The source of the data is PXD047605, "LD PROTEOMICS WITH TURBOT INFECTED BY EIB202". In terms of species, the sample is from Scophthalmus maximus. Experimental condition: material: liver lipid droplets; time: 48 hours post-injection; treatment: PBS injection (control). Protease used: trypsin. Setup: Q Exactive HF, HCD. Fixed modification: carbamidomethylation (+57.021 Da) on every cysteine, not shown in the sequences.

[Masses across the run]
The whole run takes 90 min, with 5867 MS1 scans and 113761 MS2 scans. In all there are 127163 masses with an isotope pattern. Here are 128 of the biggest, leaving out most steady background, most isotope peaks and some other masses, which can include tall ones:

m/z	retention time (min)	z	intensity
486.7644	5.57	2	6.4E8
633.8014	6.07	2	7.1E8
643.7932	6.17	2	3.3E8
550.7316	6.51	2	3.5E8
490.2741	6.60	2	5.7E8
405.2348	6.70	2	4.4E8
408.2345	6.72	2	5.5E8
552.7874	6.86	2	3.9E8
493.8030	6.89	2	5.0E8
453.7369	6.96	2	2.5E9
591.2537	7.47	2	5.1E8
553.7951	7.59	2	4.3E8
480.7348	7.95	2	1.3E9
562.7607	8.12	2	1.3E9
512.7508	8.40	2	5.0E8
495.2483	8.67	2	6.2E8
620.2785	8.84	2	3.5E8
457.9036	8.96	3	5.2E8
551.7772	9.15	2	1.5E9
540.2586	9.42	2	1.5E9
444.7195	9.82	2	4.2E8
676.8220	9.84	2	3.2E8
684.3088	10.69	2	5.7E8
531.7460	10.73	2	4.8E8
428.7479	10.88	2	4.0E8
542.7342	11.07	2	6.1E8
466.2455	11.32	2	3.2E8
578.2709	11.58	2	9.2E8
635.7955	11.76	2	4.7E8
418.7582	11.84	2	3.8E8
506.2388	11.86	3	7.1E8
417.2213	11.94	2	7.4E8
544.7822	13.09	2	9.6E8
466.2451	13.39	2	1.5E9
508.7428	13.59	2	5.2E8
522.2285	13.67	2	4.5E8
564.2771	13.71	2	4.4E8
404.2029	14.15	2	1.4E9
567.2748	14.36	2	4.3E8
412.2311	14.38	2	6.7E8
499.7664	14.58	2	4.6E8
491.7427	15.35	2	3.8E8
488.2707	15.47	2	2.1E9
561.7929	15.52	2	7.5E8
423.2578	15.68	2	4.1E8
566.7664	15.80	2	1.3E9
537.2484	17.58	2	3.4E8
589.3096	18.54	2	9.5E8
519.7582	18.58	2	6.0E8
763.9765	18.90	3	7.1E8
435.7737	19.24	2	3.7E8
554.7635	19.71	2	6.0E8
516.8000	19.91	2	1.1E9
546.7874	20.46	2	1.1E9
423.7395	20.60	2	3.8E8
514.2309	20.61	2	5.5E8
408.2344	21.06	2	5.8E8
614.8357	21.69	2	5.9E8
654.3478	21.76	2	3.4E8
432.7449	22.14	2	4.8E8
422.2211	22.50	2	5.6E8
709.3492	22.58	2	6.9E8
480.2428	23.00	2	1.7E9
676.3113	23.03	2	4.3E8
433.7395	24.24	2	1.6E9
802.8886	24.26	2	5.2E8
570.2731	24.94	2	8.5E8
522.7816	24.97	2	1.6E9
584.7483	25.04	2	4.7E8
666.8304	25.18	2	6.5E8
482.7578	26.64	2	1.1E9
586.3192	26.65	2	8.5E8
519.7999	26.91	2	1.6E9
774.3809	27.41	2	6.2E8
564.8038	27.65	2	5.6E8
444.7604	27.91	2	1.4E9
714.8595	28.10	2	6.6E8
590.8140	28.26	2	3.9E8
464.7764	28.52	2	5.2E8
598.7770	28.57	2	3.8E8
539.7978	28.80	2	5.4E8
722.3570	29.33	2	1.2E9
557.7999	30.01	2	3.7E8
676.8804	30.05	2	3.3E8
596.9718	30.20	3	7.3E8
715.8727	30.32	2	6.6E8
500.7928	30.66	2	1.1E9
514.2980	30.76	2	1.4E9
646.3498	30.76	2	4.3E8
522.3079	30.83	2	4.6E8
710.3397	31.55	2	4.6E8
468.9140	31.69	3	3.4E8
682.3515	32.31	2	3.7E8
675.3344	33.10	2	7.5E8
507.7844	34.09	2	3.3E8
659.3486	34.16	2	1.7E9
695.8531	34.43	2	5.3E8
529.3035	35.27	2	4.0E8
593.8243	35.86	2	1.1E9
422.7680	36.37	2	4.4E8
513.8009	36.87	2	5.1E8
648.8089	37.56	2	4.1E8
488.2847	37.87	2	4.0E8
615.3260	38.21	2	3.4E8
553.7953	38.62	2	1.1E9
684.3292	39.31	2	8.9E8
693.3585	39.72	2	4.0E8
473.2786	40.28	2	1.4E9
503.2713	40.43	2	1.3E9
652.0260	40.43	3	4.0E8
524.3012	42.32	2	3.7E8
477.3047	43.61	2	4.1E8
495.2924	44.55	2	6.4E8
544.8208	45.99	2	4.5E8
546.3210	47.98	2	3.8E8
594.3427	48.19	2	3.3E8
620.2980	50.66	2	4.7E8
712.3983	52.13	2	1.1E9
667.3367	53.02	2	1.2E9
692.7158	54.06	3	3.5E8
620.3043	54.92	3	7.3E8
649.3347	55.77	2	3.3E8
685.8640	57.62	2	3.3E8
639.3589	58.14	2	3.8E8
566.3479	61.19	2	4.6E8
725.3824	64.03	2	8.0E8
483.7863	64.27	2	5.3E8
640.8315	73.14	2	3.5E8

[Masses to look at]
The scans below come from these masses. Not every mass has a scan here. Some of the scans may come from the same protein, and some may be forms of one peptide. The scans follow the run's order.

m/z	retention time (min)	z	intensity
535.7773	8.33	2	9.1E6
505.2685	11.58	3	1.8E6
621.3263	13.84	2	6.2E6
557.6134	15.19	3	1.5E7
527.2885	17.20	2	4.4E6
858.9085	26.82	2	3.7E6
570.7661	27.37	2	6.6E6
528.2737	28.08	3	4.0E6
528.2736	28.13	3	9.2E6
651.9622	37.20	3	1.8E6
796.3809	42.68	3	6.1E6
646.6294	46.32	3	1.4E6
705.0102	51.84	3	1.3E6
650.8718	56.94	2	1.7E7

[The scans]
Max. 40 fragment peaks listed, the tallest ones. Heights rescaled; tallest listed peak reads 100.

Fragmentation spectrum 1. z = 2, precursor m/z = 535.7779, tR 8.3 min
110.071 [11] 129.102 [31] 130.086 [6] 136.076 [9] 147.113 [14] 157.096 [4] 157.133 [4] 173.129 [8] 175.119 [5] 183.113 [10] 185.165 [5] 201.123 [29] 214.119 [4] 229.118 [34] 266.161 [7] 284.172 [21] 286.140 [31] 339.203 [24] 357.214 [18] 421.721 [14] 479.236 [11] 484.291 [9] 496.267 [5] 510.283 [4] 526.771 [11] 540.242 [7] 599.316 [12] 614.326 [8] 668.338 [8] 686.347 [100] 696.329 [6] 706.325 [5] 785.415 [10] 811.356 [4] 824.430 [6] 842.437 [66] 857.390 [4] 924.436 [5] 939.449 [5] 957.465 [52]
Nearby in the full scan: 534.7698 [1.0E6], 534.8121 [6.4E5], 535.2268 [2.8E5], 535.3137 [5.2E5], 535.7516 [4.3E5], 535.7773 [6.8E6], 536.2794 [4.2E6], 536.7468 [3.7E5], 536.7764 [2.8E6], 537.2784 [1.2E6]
Hits: {"LDGVSDSIHK": "99%"}
Source protein: Putative EMILIN-1-like (SMAX5B_007981, A0A2U9BAV3)
Peak assignments: 110.07 [imm. H] | 129.10 [y1-H2O] | 130.09 [y1-NH3] | 147.11 [y1] | 157.10 [int. GV] | 201.12 [a2] | 229.12 [b2] | 266.16 [y2-H2O] | 284.17 [y2] | 286.14 [b3] | 421.72 [y8^2] | 479.24 [y9^2] | 484.29 [y4] | 526.77 [precursor-H2O^2] | 599.32 [y5] | 668.34 [y6-H2O] | 686.35 [y6] | 785.42 [y7] | 824.43 [y8-H2O] | 842.44 [y8] | 924.44 [b9] | 939.45 [y9-H2O] | 957.47 [y9]

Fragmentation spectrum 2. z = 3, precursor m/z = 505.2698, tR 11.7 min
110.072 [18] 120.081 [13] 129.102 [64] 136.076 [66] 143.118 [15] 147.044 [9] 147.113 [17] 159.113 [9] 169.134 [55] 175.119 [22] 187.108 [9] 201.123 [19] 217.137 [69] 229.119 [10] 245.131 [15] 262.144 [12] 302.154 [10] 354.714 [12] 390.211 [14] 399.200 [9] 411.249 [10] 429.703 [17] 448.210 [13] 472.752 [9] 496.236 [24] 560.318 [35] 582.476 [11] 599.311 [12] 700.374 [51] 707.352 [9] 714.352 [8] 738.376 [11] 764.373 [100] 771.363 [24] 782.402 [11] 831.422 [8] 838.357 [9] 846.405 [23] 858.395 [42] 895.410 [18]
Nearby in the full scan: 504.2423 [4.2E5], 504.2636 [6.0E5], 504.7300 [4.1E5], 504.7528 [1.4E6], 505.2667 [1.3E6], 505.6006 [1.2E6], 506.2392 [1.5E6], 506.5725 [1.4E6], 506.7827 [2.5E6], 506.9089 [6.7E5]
Hits: {"LKDLSVSGDSLHDK": "90%"}
Source protein: Putative EMILIN-1-like (SMAX5B_007981, A0A2U9BAV3)
Peak assignments: 110.07 [imm. H] | 129.10 [y1-H2O] | 147.11 [y1] | 262.14 [y2] | 399.20 [y3] | 429.70 [y8^2] | 599.31 [y5] | 714.35 [y6] | 771.36 [y7] | 858.40 [y8]

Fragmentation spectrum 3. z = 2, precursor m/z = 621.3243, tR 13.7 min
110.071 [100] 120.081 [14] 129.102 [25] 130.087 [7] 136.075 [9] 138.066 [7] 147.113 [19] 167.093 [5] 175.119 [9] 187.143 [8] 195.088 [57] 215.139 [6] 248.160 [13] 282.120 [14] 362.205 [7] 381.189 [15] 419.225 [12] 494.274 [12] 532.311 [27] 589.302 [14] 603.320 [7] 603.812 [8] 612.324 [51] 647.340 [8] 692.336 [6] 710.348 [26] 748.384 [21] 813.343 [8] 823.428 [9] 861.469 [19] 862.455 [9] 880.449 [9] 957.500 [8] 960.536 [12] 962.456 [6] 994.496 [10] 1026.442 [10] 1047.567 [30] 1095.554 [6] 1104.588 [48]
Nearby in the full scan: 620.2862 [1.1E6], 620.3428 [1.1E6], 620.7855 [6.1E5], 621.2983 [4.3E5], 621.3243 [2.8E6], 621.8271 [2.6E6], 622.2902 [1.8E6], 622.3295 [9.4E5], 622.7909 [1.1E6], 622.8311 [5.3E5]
Hits: {"HGSVITDLGNTK": "90%"}
Source protein: Putative EMILIN-1-like (SMAX5B_007981, A0A2U9BAV3)
Peak assignments: 110.07 [imm. H] | 129.10 [y1-H2O] | 130.09 [y1-NH3] | 147.11 [y1] | 167.09 [a2] | 187.14 [int. IT-CO] | 195.09 [b2] | 215.14 [int. IT] | 248.16 [y2] | 282.12 [b3] | 362.21 [y3] | 381.19 [b4] | 419.23 [y4] | 494.27 [b5] | 532.31 [y5] | 612.32 [precursor-H2O^2] | 647.34 [y6] | 692.34 [b7-H2O] | 710.35 [b7] | 748.38 [y7] | 823.43 [b8] | 861.47 [y8] | 880.45 [b9] | 960.54 [y9] | 994.50 [b10] | 1047.57 [y10] | 1095.55 [b11] | 1104.59 [y11]

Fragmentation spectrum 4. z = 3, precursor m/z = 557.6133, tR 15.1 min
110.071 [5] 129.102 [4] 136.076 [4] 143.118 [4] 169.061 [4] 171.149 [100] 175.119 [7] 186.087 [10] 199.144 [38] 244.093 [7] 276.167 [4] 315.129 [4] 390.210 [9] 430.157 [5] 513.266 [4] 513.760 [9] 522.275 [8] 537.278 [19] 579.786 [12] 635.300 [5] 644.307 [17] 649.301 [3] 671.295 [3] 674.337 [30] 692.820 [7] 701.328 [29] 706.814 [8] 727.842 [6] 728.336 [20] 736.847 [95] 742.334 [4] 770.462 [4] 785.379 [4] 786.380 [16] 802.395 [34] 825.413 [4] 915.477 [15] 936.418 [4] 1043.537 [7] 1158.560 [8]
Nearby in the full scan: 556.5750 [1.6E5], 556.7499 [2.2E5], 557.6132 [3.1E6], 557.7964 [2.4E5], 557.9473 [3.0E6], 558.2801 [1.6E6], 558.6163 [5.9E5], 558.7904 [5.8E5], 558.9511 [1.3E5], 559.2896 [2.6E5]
Hits: {"VVANEDQIQHFNTR": "99%"}
Source protein: Putative EMILIN-1-like (SMAX5B_007981, A0A2U9BAV3)
Peak assignments: 110.07 [imm. H] | 171.15 [a2] | 175.12 [y1] | 186.09 [int. AN] | 199.14 [b2] | 244.09 [int. NE] | 276.17 [y2] | 315.13 [int. ANE] | 390.21 [y3] | 430.16 [int. ANED] | 513.27 [b5] | 513.76 [y8-NH3^2] | 522.28 [y8^2] | 537.28 [y4] | 579.79 [y9^2] | 635.30 [y10-H2O^2] | 644.31 [y10^2] | 674.34 [y5] | 692.82 [y11-NH3^2] | 701.33 [y11^2] | 727.84 [y12-H2O^2] | 728.34 [y12-NH3^2] | 736.85 [y12^2] | 786.38 [y13^2] | 802.40 [y6] | 915.48 [y7] | 1043.54 [y8] | 1158.56 [y9]

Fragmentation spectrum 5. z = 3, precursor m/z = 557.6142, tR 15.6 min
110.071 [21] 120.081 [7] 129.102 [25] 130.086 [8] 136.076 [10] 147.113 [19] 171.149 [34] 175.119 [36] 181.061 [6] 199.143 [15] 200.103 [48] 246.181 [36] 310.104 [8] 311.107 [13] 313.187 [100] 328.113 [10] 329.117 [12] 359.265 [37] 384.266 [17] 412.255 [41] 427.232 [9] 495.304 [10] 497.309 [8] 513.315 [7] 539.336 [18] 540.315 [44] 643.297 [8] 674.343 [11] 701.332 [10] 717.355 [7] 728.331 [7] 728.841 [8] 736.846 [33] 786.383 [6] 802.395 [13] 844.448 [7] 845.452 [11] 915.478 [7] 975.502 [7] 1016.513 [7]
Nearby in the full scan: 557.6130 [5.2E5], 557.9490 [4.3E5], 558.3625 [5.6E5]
The same precursor as scan 4 and at about the same time. Shared peaks include that scan's b2, y1, y5, y6, y7, y11^2, y12^2 and y13^2.
Hits: {"VVANEDQIQHFNTR": "99%"}
Source protein: Putative EMILIN-1-like (SMAX5B_007981, A0A2U9BAV3)
Peak assignments: 110.07 [imm. H] | 120.08 [imm. F] | 171.15 [a2] | 175.12 [y1] | 199.14 [b2] | 674.34 [y5] | 701.33 [y11^2] | 728.33 [y12-NH3^2] | 736.85 [y12^2] | 786.38 [y13^2] | 802.40 [y6] | 915.48 [y7]

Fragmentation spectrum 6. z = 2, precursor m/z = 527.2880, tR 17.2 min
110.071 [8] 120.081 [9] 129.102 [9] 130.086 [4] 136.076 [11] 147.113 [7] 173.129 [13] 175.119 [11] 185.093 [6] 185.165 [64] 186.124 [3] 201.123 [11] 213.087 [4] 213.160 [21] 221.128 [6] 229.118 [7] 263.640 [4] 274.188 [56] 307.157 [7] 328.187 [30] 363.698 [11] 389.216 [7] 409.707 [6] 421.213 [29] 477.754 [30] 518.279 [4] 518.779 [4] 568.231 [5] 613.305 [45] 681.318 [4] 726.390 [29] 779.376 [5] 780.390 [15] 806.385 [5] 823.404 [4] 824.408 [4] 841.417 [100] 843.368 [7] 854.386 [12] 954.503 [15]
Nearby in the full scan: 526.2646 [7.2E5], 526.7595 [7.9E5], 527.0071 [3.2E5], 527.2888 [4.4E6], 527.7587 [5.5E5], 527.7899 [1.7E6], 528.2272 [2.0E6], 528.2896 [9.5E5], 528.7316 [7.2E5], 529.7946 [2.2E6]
Hits: {"VLDLSHDVR": "99%"}
Source protein: Putative EMILIN-1-like (SMAX5B_007981, A0A2U9BAV3)
Peak assignments: 110.07 [imm. H] | 173.13 [int. LS-CO] | 175.12 [y1] | 185.17 [a2] | 201.12 [int. LS] | 213.16 [b2] | 229.12 [int. LD] | 263.64 [y4^2] | 274.19 [y2] | 307.16 [y5^2] | 328.19 [b3] | 363.70 [y6^2] | 389.22 [y3] | 421.21 [y7^2] | 477.75 [y8^2] | 518.28 [precursor-H2O^2] | 518.78 [precursor-NH3^2] | 613.31 [y5] | 726.39 [y6] | 780.39 [b7] | 823.40 [y7-H2O] | 841.42 [y7] | 954.50 [y8]

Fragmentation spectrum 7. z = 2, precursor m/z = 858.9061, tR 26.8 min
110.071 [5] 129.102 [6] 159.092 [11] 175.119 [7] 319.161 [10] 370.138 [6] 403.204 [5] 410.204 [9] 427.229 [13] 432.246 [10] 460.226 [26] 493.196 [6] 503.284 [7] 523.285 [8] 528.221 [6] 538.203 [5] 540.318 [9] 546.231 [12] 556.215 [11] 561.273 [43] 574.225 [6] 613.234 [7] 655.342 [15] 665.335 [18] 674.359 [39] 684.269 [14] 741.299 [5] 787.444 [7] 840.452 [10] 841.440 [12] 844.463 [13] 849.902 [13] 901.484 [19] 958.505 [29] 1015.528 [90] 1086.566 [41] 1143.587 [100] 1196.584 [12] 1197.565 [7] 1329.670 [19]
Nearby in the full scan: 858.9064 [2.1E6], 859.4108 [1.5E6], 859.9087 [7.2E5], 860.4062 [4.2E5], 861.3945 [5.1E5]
Hits: {"GEGGSWGAGGGGIITGGGNR": "99%"}
Source protein: Putative EMILIN-1-like (SMAX5B_007981, A0A2U9BAV3)
Peak assignments: 159.09 [imm. W] | 175.12 [y1] | 370.14 [b5-H2O] | 403.20 [y4] | 460.23 [y5] | 546.23 [a6] | 556.22 [b6-H2O] | 561.27 [y6] | 574.23 [b6] | 613.23 [b7-H2O] | 665.34 [y15^2] | 674.36 [y7] | 684.27 [b8-H2O] | 741.30 [b9-H2O] | 787.44 [y8] | 844.46 [y9] | 849.90 [precursor-H2O^2] | 901.48 [y10] | 958.51 [y11] | 1015.53 [y12] | 1086.57 [y13] | 1143.59 [y14] | 1329.67 [y15]

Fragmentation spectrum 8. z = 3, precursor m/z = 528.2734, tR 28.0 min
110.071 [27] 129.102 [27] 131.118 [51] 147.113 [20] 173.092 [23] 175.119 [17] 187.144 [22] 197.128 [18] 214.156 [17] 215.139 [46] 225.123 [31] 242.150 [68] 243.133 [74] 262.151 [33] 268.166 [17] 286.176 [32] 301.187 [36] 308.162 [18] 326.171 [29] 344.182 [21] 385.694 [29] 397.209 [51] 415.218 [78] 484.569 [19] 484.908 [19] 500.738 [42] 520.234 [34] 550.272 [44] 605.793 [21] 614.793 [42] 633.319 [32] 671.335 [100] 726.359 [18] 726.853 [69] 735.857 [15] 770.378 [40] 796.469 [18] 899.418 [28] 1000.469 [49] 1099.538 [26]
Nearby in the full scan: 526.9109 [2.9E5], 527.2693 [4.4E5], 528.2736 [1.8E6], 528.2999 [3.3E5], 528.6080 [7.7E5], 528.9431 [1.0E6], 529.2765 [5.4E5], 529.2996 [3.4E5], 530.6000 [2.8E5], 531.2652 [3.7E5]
Hits: {"IQLEVTEHIEESR": "99%"}
Source protein: Putative EMILIN-1-like (SMAX5B_007981, A0A2U9BAV3)
Peak assignments: 110.07 [imm. H] | 175.12 [y1] | 214.16 [a2] | 215.14 [int. LE-CO] | 225.12 [b2-NH3] | 242.15 [b2] | 243.13 [int. LE] | 262.15 [y2] | 308.16 [y5-H2O^2] | 385.69 [y6^2] | 500.74 [y8^2] | 520.23 [y4] | 550.27 [y9^2] | 605.79 [y10-H2O^2] | 614.79 [y10^2] | 633.32 [y5] | 671.34 [y11^2] | 726.36 [y12-H2O^2] | 726.85 [y12-NH3^2] | 770.38 [y6] | 899.42 [y7] | 1000.47 [y8] | 1099.54 [y9]

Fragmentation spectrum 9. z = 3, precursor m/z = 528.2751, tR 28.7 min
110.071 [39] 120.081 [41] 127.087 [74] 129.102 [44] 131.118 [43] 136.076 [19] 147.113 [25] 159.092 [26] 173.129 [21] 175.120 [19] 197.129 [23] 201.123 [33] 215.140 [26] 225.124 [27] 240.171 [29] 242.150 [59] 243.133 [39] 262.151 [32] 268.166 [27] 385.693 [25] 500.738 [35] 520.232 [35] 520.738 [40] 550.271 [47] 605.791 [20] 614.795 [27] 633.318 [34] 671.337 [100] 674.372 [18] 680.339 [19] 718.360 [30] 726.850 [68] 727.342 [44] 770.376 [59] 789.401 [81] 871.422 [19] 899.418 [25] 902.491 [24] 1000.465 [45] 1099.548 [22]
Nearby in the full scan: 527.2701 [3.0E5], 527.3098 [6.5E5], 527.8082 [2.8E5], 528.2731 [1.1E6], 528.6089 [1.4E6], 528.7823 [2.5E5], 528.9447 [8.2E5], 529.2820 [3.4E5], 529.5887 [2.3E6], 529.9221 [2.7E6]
Same precursor as scan 8. Shared peaks include scan 8's y6^2, y7, y8, y8^2, y9, y9^2, y10^2 and y11^2.
Hits: {"IQLEVTEHIEESR": "99%"}
Source protein: Putative EMILIN-1-like (SMAX5B_007981, A0A2U9BAV3)
Peak assignments: 110.07 [imm. H] | 173.13 [int. VT-CO] | 175.12 [y1] | 201.12 [int. VT] | 215.14 [int. LE-CO] | 225.12 [b2-NH3] | 242.15 [b2] | 243.13 [int. LE] | 262.15 [y2] | 385.69 [y6^2] | 500.74 [y8^2] | 520.23 [y4] | 550.27 [y9^2] | 605.79 [y10-H2O^2] | 614.80 [y10^2] | 633.32 [y5] | 671.34 [y11^2] | 726.85 [y12-NH3^2] | 770.38 [y6] | 899.42 [y7] | 1000.47 [y8] | 1099.55 [y9]

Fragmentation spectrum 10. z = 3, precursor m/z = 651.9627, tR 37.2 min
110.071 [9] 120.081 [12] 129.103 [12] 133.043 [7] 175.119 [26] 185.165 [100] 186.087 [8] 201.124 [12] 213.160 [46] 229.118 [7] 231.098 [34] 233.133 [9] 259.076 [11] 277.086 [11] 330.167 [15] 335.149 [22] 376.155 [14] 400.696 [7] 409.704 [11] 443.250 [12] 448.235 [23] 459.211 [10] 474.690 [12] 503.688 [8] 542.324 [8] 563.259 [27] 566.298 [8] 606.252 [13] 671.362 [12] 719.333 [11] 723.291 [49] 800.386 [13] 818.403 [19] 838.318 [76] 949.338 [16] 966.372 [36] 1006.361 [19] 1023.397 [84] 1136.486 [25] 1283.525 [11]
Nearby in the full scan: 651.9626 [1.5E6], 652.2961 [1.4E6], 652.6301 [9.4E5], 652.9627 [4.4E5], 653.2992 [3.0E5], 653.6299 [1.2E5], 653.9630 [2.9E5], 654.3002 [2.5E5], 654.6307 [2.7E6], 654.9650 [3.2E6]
Hits: {"IVTEVEM[Oxidation]LGQDCDLCR": "99%"}
Source protein: Putative EMILIN-1-like (SMAX5B_007981, A0A2U9BAV3)
Peak assignments: 133.04 [imm. C(cam)] | 175.12 [y1] | 185.17 [a2] | 186.09 [int. GQ] | 201.12 [int. VT] | 213.16 [b2] | 229.12 [int. EV] | 231.10 [int. TE] | 259.08 [int. EM[Oxidation]-H2O] | 277.09 [int. EM[Oxidation]] | 330.17 [int. VTE] | 335.15 [y2] | 376.16 [int. VEM[Oxidation]] | 443.25 [b4] | 448.24 [y3] | 459.21 [int. TEVE] | 474.69 [y7-H2O^2] | 503.69 [y8-NH3^2] | 542.32 [b5] | 563.26 [y4] | 671.36 [b6] | 723.29 [y5] | 800.39 [b7-H2O] | 818.40 [b7] | 838.32 [y6] | 949.34 [y7-NH3] | 966.37 [y7] | 1006.36 [y8-NH3] | 1023.40 [y8] | 1136.49 [y9] | 1283.53 [y10]

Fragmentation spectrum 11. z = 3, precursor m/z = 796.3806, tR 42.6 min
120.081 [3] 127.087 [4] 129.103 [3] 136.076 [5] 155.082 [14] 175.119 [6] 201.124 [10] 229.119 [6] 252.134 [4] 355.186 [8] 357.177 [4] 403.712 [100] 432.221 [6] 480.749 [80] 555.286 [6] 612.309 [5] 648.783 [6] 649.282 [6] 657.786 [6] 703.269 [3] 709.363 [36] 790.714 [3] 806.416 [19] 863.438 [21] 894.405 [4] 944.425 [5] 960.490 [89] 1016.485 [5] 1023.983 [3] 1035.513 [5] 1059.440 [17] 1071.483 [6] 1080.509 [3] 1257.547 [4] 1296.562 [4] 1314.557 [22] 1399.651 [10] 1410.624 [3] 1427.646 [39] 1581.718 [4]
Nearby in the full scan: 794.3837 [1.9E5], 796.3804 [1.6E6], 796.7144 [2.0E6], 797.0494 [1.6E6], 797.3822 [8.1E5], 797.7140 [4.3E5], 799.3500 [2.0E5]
Hits: {"DLQSFSEHDPTGLPGPPGPPGER": "99%"}
Source protein: Putative EMILIN-1-like (SMAX5B_007981, A0A2U9BAV3)
Peak assignments: 120.08 [imm. F] | 127.09 [int. PG-CO] | 155.08 [int. PG] | 175.12 [y1] | 201.12 [a2] | 229.12 [b2] | 252.13 [int. PGP] | 355.19 [y7^2] | 357.18 [b3] | 403.71 [y8^2] | 432.22 [y9^2] | 480.75 [y10^2] | 555.29 [y5] | 612.31 [y6] | 648.78 [b12-H2O^2] | 649.28 [b12-H2O^2 13C] | 657.79 [b12^2] | 709.36 [y7] | 806.42 [y8] | 863.44 [y9] | 960.49 [y10] | 1059.44 [b9] | 1257.55 [b11] | 1314.56 [b12] | 1399.65 [a13] | 1410.62 [b13-NH3] | 1427.65 [b13] | 1581.72 [b15]

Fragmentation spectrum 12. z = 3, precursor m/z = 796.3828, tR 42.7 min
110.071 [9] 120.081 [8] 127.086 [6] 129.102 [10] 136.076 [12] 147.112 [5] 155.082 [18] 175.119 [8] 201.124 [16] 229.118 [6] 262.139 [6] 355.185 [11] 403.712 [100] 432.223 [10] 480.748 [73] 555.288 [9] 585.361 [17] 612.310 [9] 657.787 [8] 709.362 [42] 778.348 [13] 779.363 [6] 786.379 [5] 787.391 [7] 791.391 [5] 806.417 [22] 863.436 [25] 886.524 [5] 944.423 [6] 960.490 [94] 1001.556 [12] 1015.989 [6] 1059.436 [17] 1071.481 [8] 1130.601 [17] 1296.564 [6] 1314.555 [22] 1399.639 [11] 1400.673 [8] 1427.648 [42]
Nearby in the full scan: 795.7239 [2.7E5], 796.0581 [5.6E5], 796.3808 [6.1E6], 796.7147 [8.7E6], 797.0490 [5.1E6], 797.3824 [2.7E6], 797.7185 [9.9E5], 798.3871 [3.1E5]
The same precursor as scan 11 and at about the same time. Shared peaks include that scan's y7, y7^2, y8, y8^2, y9, y9^2, y10 and y10^2.
Hits: {"DLQSFSEHDPTGLPGPPGPPGER": "99%"}
Source protein: Putative EMILIN-1-like (SMAX5B_007981, A0A2U9BAV3)
Peak assignments: 110.07 [imm. H] | 120.08 [imm. F] | 127.09 [int. PG-CO] | 155.08 [int. PG] | 175.12 [y1] | 201.12 [a2] | 229.12 [b2] | 355.19 [y7^2] | 403.71 [y8^2] | 432.22 [y9^2] | 480.75 [y10^2] | 555.29 [y5] | 612.31 [y6] | 657.79 [b12^2] | 709.36 [y7] | 806.42 [y8] | 863.44 [y9] | 960.49 [y10] | 1015.99 [y20^2] | 1059.44 [b9] | 1130.60 [y12] | 1314.56 [b12] | 1427.65 [b13]

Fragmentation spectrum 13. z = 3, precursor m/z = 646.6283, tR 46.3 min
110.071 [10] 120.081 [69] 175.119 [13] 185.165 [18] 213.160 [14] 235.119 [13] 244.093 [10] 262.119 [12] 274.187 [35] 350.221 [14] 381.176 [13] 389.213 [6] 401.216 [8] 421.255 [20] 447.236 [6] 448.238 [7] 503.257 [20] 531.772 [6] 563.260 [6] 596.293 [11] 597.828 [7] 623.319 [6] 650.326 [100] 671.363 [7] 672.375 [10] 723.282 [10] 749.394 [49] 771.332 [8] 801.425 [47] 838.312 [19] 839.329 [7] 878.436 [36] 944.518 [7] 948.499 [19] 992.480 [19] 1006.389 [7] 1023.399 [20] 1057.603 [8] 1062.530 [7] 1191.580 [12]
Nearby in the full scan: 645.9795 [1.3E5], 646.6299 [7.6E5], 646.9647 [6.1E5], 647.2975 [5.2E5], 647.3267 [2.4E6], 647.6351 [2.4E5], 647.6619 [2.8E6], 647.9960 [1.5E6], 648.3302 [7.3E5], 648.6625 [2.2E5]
Compared with scan 10, this peptide measures about 16.00 Da lighter. The peaks in common include that scan's b2, b6, y1, y3, y4, y5, y6 and y8.
Hits: {"IVTEVEMLGQDCDLCR": "99%"}
Source protein: Putative EMILIN-1-like (SMAX5B_007981, A0A2U9BAV3)
Peak assignments: 175.12 [y1] | 185.17 [a2] | 213.16 [b2] | 448.24 [y3] | 563.26 [y4] | 671.36 [b6] | 723.28 [y5] | 838.31 [y6] | 1006.39 [y8-NH3] | 1023.40 [y8]

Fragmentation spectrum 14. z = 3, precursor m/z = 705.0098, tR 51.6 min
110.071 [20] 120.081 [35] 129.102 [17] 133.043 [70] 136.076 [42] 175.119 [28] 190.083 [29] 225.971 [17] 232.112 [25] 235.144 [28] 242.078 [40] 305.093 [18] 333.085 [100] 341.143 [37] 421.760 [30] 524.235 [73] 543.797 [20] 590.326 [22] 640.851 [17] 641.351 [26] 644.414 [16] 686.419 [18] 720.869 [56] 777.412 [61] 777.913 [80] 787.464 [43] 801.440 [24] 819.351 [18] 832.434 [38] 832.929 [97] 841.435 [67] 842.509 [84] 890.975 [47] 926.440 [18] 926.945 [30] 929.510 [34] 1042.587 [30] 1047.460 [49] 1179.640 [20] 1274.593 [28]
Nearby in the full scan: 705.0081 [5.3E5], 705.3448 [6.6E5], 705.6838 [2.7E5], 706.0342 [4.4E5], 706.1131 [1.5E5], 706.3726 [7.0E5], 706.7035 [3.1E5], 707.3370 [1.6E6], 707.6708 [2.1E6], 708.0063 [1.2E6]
Hits: {"DGCVQICTHLQDEVGLLR": "99%"}
Source protein: Putative EMILIN-1-like (SMAX5B_007981, A0A2U9BAV3)
Peak assignments: 110.07 [imm. H] | 133.04 [imm. C(cam)] | 175.12 [y1] | 305.09 [a3] | 333.09 [b3] | 590.33 [y10^2] | 640.85 [y11^2] | 641.35 [y11^2 13C] | 686.42 [y6] | 720.87 [y12^2] | 777.41 [y13^2] | 777.91 [y13^2 13C] | 801.44 [y7] | 819.35 [b14-H2O^2] | 832.43 [y14-H2O^2] | 832.93 [y14-NH3^2] | 841.44 [y14^2] | 890.98 [y15^2] | 929.51 [y8] | 1042.59 [y9] | 1179.64 [y10]

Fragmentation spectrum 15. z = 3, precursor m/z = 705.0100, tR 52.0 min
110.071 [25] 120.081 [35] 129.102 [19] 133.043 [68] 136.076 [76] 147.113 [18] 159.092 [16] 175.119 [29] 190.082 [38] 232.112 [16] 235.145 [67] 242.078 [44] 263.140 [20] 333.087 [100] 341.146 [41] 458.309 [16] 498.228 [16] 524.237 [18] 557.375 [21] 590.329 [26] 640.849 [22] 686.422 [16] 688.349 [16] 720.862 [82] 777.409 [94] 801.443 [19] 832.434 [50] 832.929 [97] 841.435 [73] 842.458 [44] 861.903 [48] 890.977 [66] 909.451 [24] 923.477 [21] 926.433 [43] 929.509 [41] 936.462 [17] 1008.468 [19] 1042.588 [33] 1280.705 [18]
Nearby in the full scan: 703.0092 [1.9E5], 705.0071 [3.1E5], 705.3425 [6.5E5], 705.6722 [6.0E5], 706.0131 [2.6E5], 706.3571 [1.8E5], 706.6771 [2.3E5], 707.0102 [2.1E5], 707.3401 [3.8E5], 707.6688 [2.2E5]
The same precursor as scan 14 and at about the same time. Shared peaks include that scan's y8, y9, y10^2, y11^2, y12^2, y13^2, y14^2 and y15^2.
Hits: {"DGCVQICTHLQDEVGLLR": "99%"}
Source protein: Putative EMILIN-1-like (SMAX5B_007981, A0A2U9BAV3)
Peak assignments: 110.07 [imm. H] | 133.04 [imm. C(cam)] | 175.12 [y1] | 333.09 [b3] | 458.31 [y4] | 557.38 [y5] | 590.33 [y10^2] | 640.85 [y11^2] | 686.42 [y6] | 720.86 [y12^2] | 777.41 [y13^2] | 801.44 [y7] | 832.43 [y14-H2O^2] | 832.93 [y14-NH3^2] | 841.44 [y14^2] | 890.98 [y15^2] | 929.51 [y8] | 1042.59 [y9] | 1280.71 [y11]

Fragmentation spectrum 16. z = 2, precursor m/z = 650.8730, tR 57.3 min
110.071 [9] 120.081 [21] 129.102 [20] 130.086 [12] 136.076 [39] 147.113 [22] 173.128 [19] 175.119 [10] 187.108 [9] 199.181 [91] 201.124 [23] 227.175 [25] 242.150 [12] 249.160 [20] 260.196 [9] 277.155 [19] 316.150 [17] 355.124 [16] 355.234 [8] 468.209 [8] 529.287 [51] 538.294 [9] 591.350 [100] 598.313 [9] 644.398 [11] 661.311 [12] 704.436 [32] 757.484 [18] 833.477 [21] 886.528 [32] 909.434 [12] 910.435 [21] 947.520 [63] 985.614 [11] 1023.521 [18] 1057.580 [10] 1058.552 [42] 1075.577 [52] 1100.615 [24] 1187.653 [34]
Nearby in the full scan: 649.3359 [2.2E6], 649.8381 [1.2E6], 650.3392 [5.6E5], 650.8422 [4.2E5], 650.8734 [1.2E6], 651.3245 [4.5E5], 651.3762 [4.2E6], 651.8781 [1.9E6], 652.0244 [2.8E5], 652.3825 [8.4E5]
Hits: {"ISDVELDLGLVK": "99%"}
Source protein: Putative EMILIN-1-like (SMAX5B_007981, A0A2U9BAV3)
Peak assignments: 129.10 [y1-H2O] | 130.09 [y1-NH3] | 147.11 [y1] | 173.13 [a2] | 201.12 [b2] | 316.15 [b3] | 644.40 [y6] | 757.48 [y7] | 886.53 [y8] | 1100.62 [y10] | 1187.65 [y11]
Likely interfering peptide: LIQNELPSFLK, charge 2, m/z 651.38; its peaks: 227.18 [b2] | 260.20 [y2] | 355.23 [b3] | 591.35 [y5] | 704.44 [y6] | 833.48 [y7] | 947.52 [y8] | 1075.58 [y9]

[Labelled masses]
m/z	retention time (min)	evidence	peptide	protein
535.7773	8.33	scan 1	LDGVSDSIHK	Putative EMILIN-1-like (A0A2U9BAV3)
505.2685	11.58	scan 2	LKDLSVSGDSLHDK	Putative EMILIN-1-like (A0A2U9BAV3)
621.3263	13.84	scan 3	HGSVITDLGNTK	Putative EMILIN-1-like (A0A2U9BAV3)
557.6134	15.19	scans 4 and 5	VVANEDQIQHFNTR	Putative EMILIN-1-like (A0A2U9BAV3)
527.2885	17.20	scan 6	VLDLSHDVR	Putative EMILIN-1-like (A0A2U9BAV3)
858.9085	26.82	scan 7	GEGGSWGAGGGGIITGGGNR	Putative EMILIN-1-like (A0A2U9BAV3)
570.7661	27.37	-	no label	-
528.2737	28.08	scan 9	IQLEVTEHIEESR	Putative EMILIN-1-like (A0A2U9BAV3)
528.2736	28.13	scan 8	IQLEVTEHIEESR	Putative EMILIN-1-like (A0A2U9BAV3)
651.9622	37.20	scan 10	IVTEVEM[Oxidation]LGQDCDLCR	Putative EMILIN-1-like (A0A2U9BAV3)
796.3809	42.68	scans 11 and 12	DLQSFSEHDPTGLPGPPGPPGER	Putative EMILIN-1-like (A0A2U9BAV3)
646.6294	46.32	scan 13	IVTEVEMLGQDCDLCR	Putative EMILIN-1-like (A0A2U9BAV3)
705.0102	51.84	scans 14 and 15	DGCVQICTHLQDEVGLLR	Putative EMILIN-1-like (A0A2U9BAV3)
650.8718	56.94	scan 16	ISDVELDLGLVK	Putative EMILIN-1-like (A0A2U9BAV3)

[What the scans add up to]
- Scans 1, 2, 3, 4, 5, 6, 7, 8, 9, 10, 11, 12, 13, 14, 15 and 16: 11 peptides of Putative EMILIN-1-like (SMAX5B_007981, A0A2U9BAV3). These scans cover residues 486-497, 554-573, 597-633, 649-664, 700-717, 808-819, 829-841, 886-895 and 952-974 of its 1159 residues.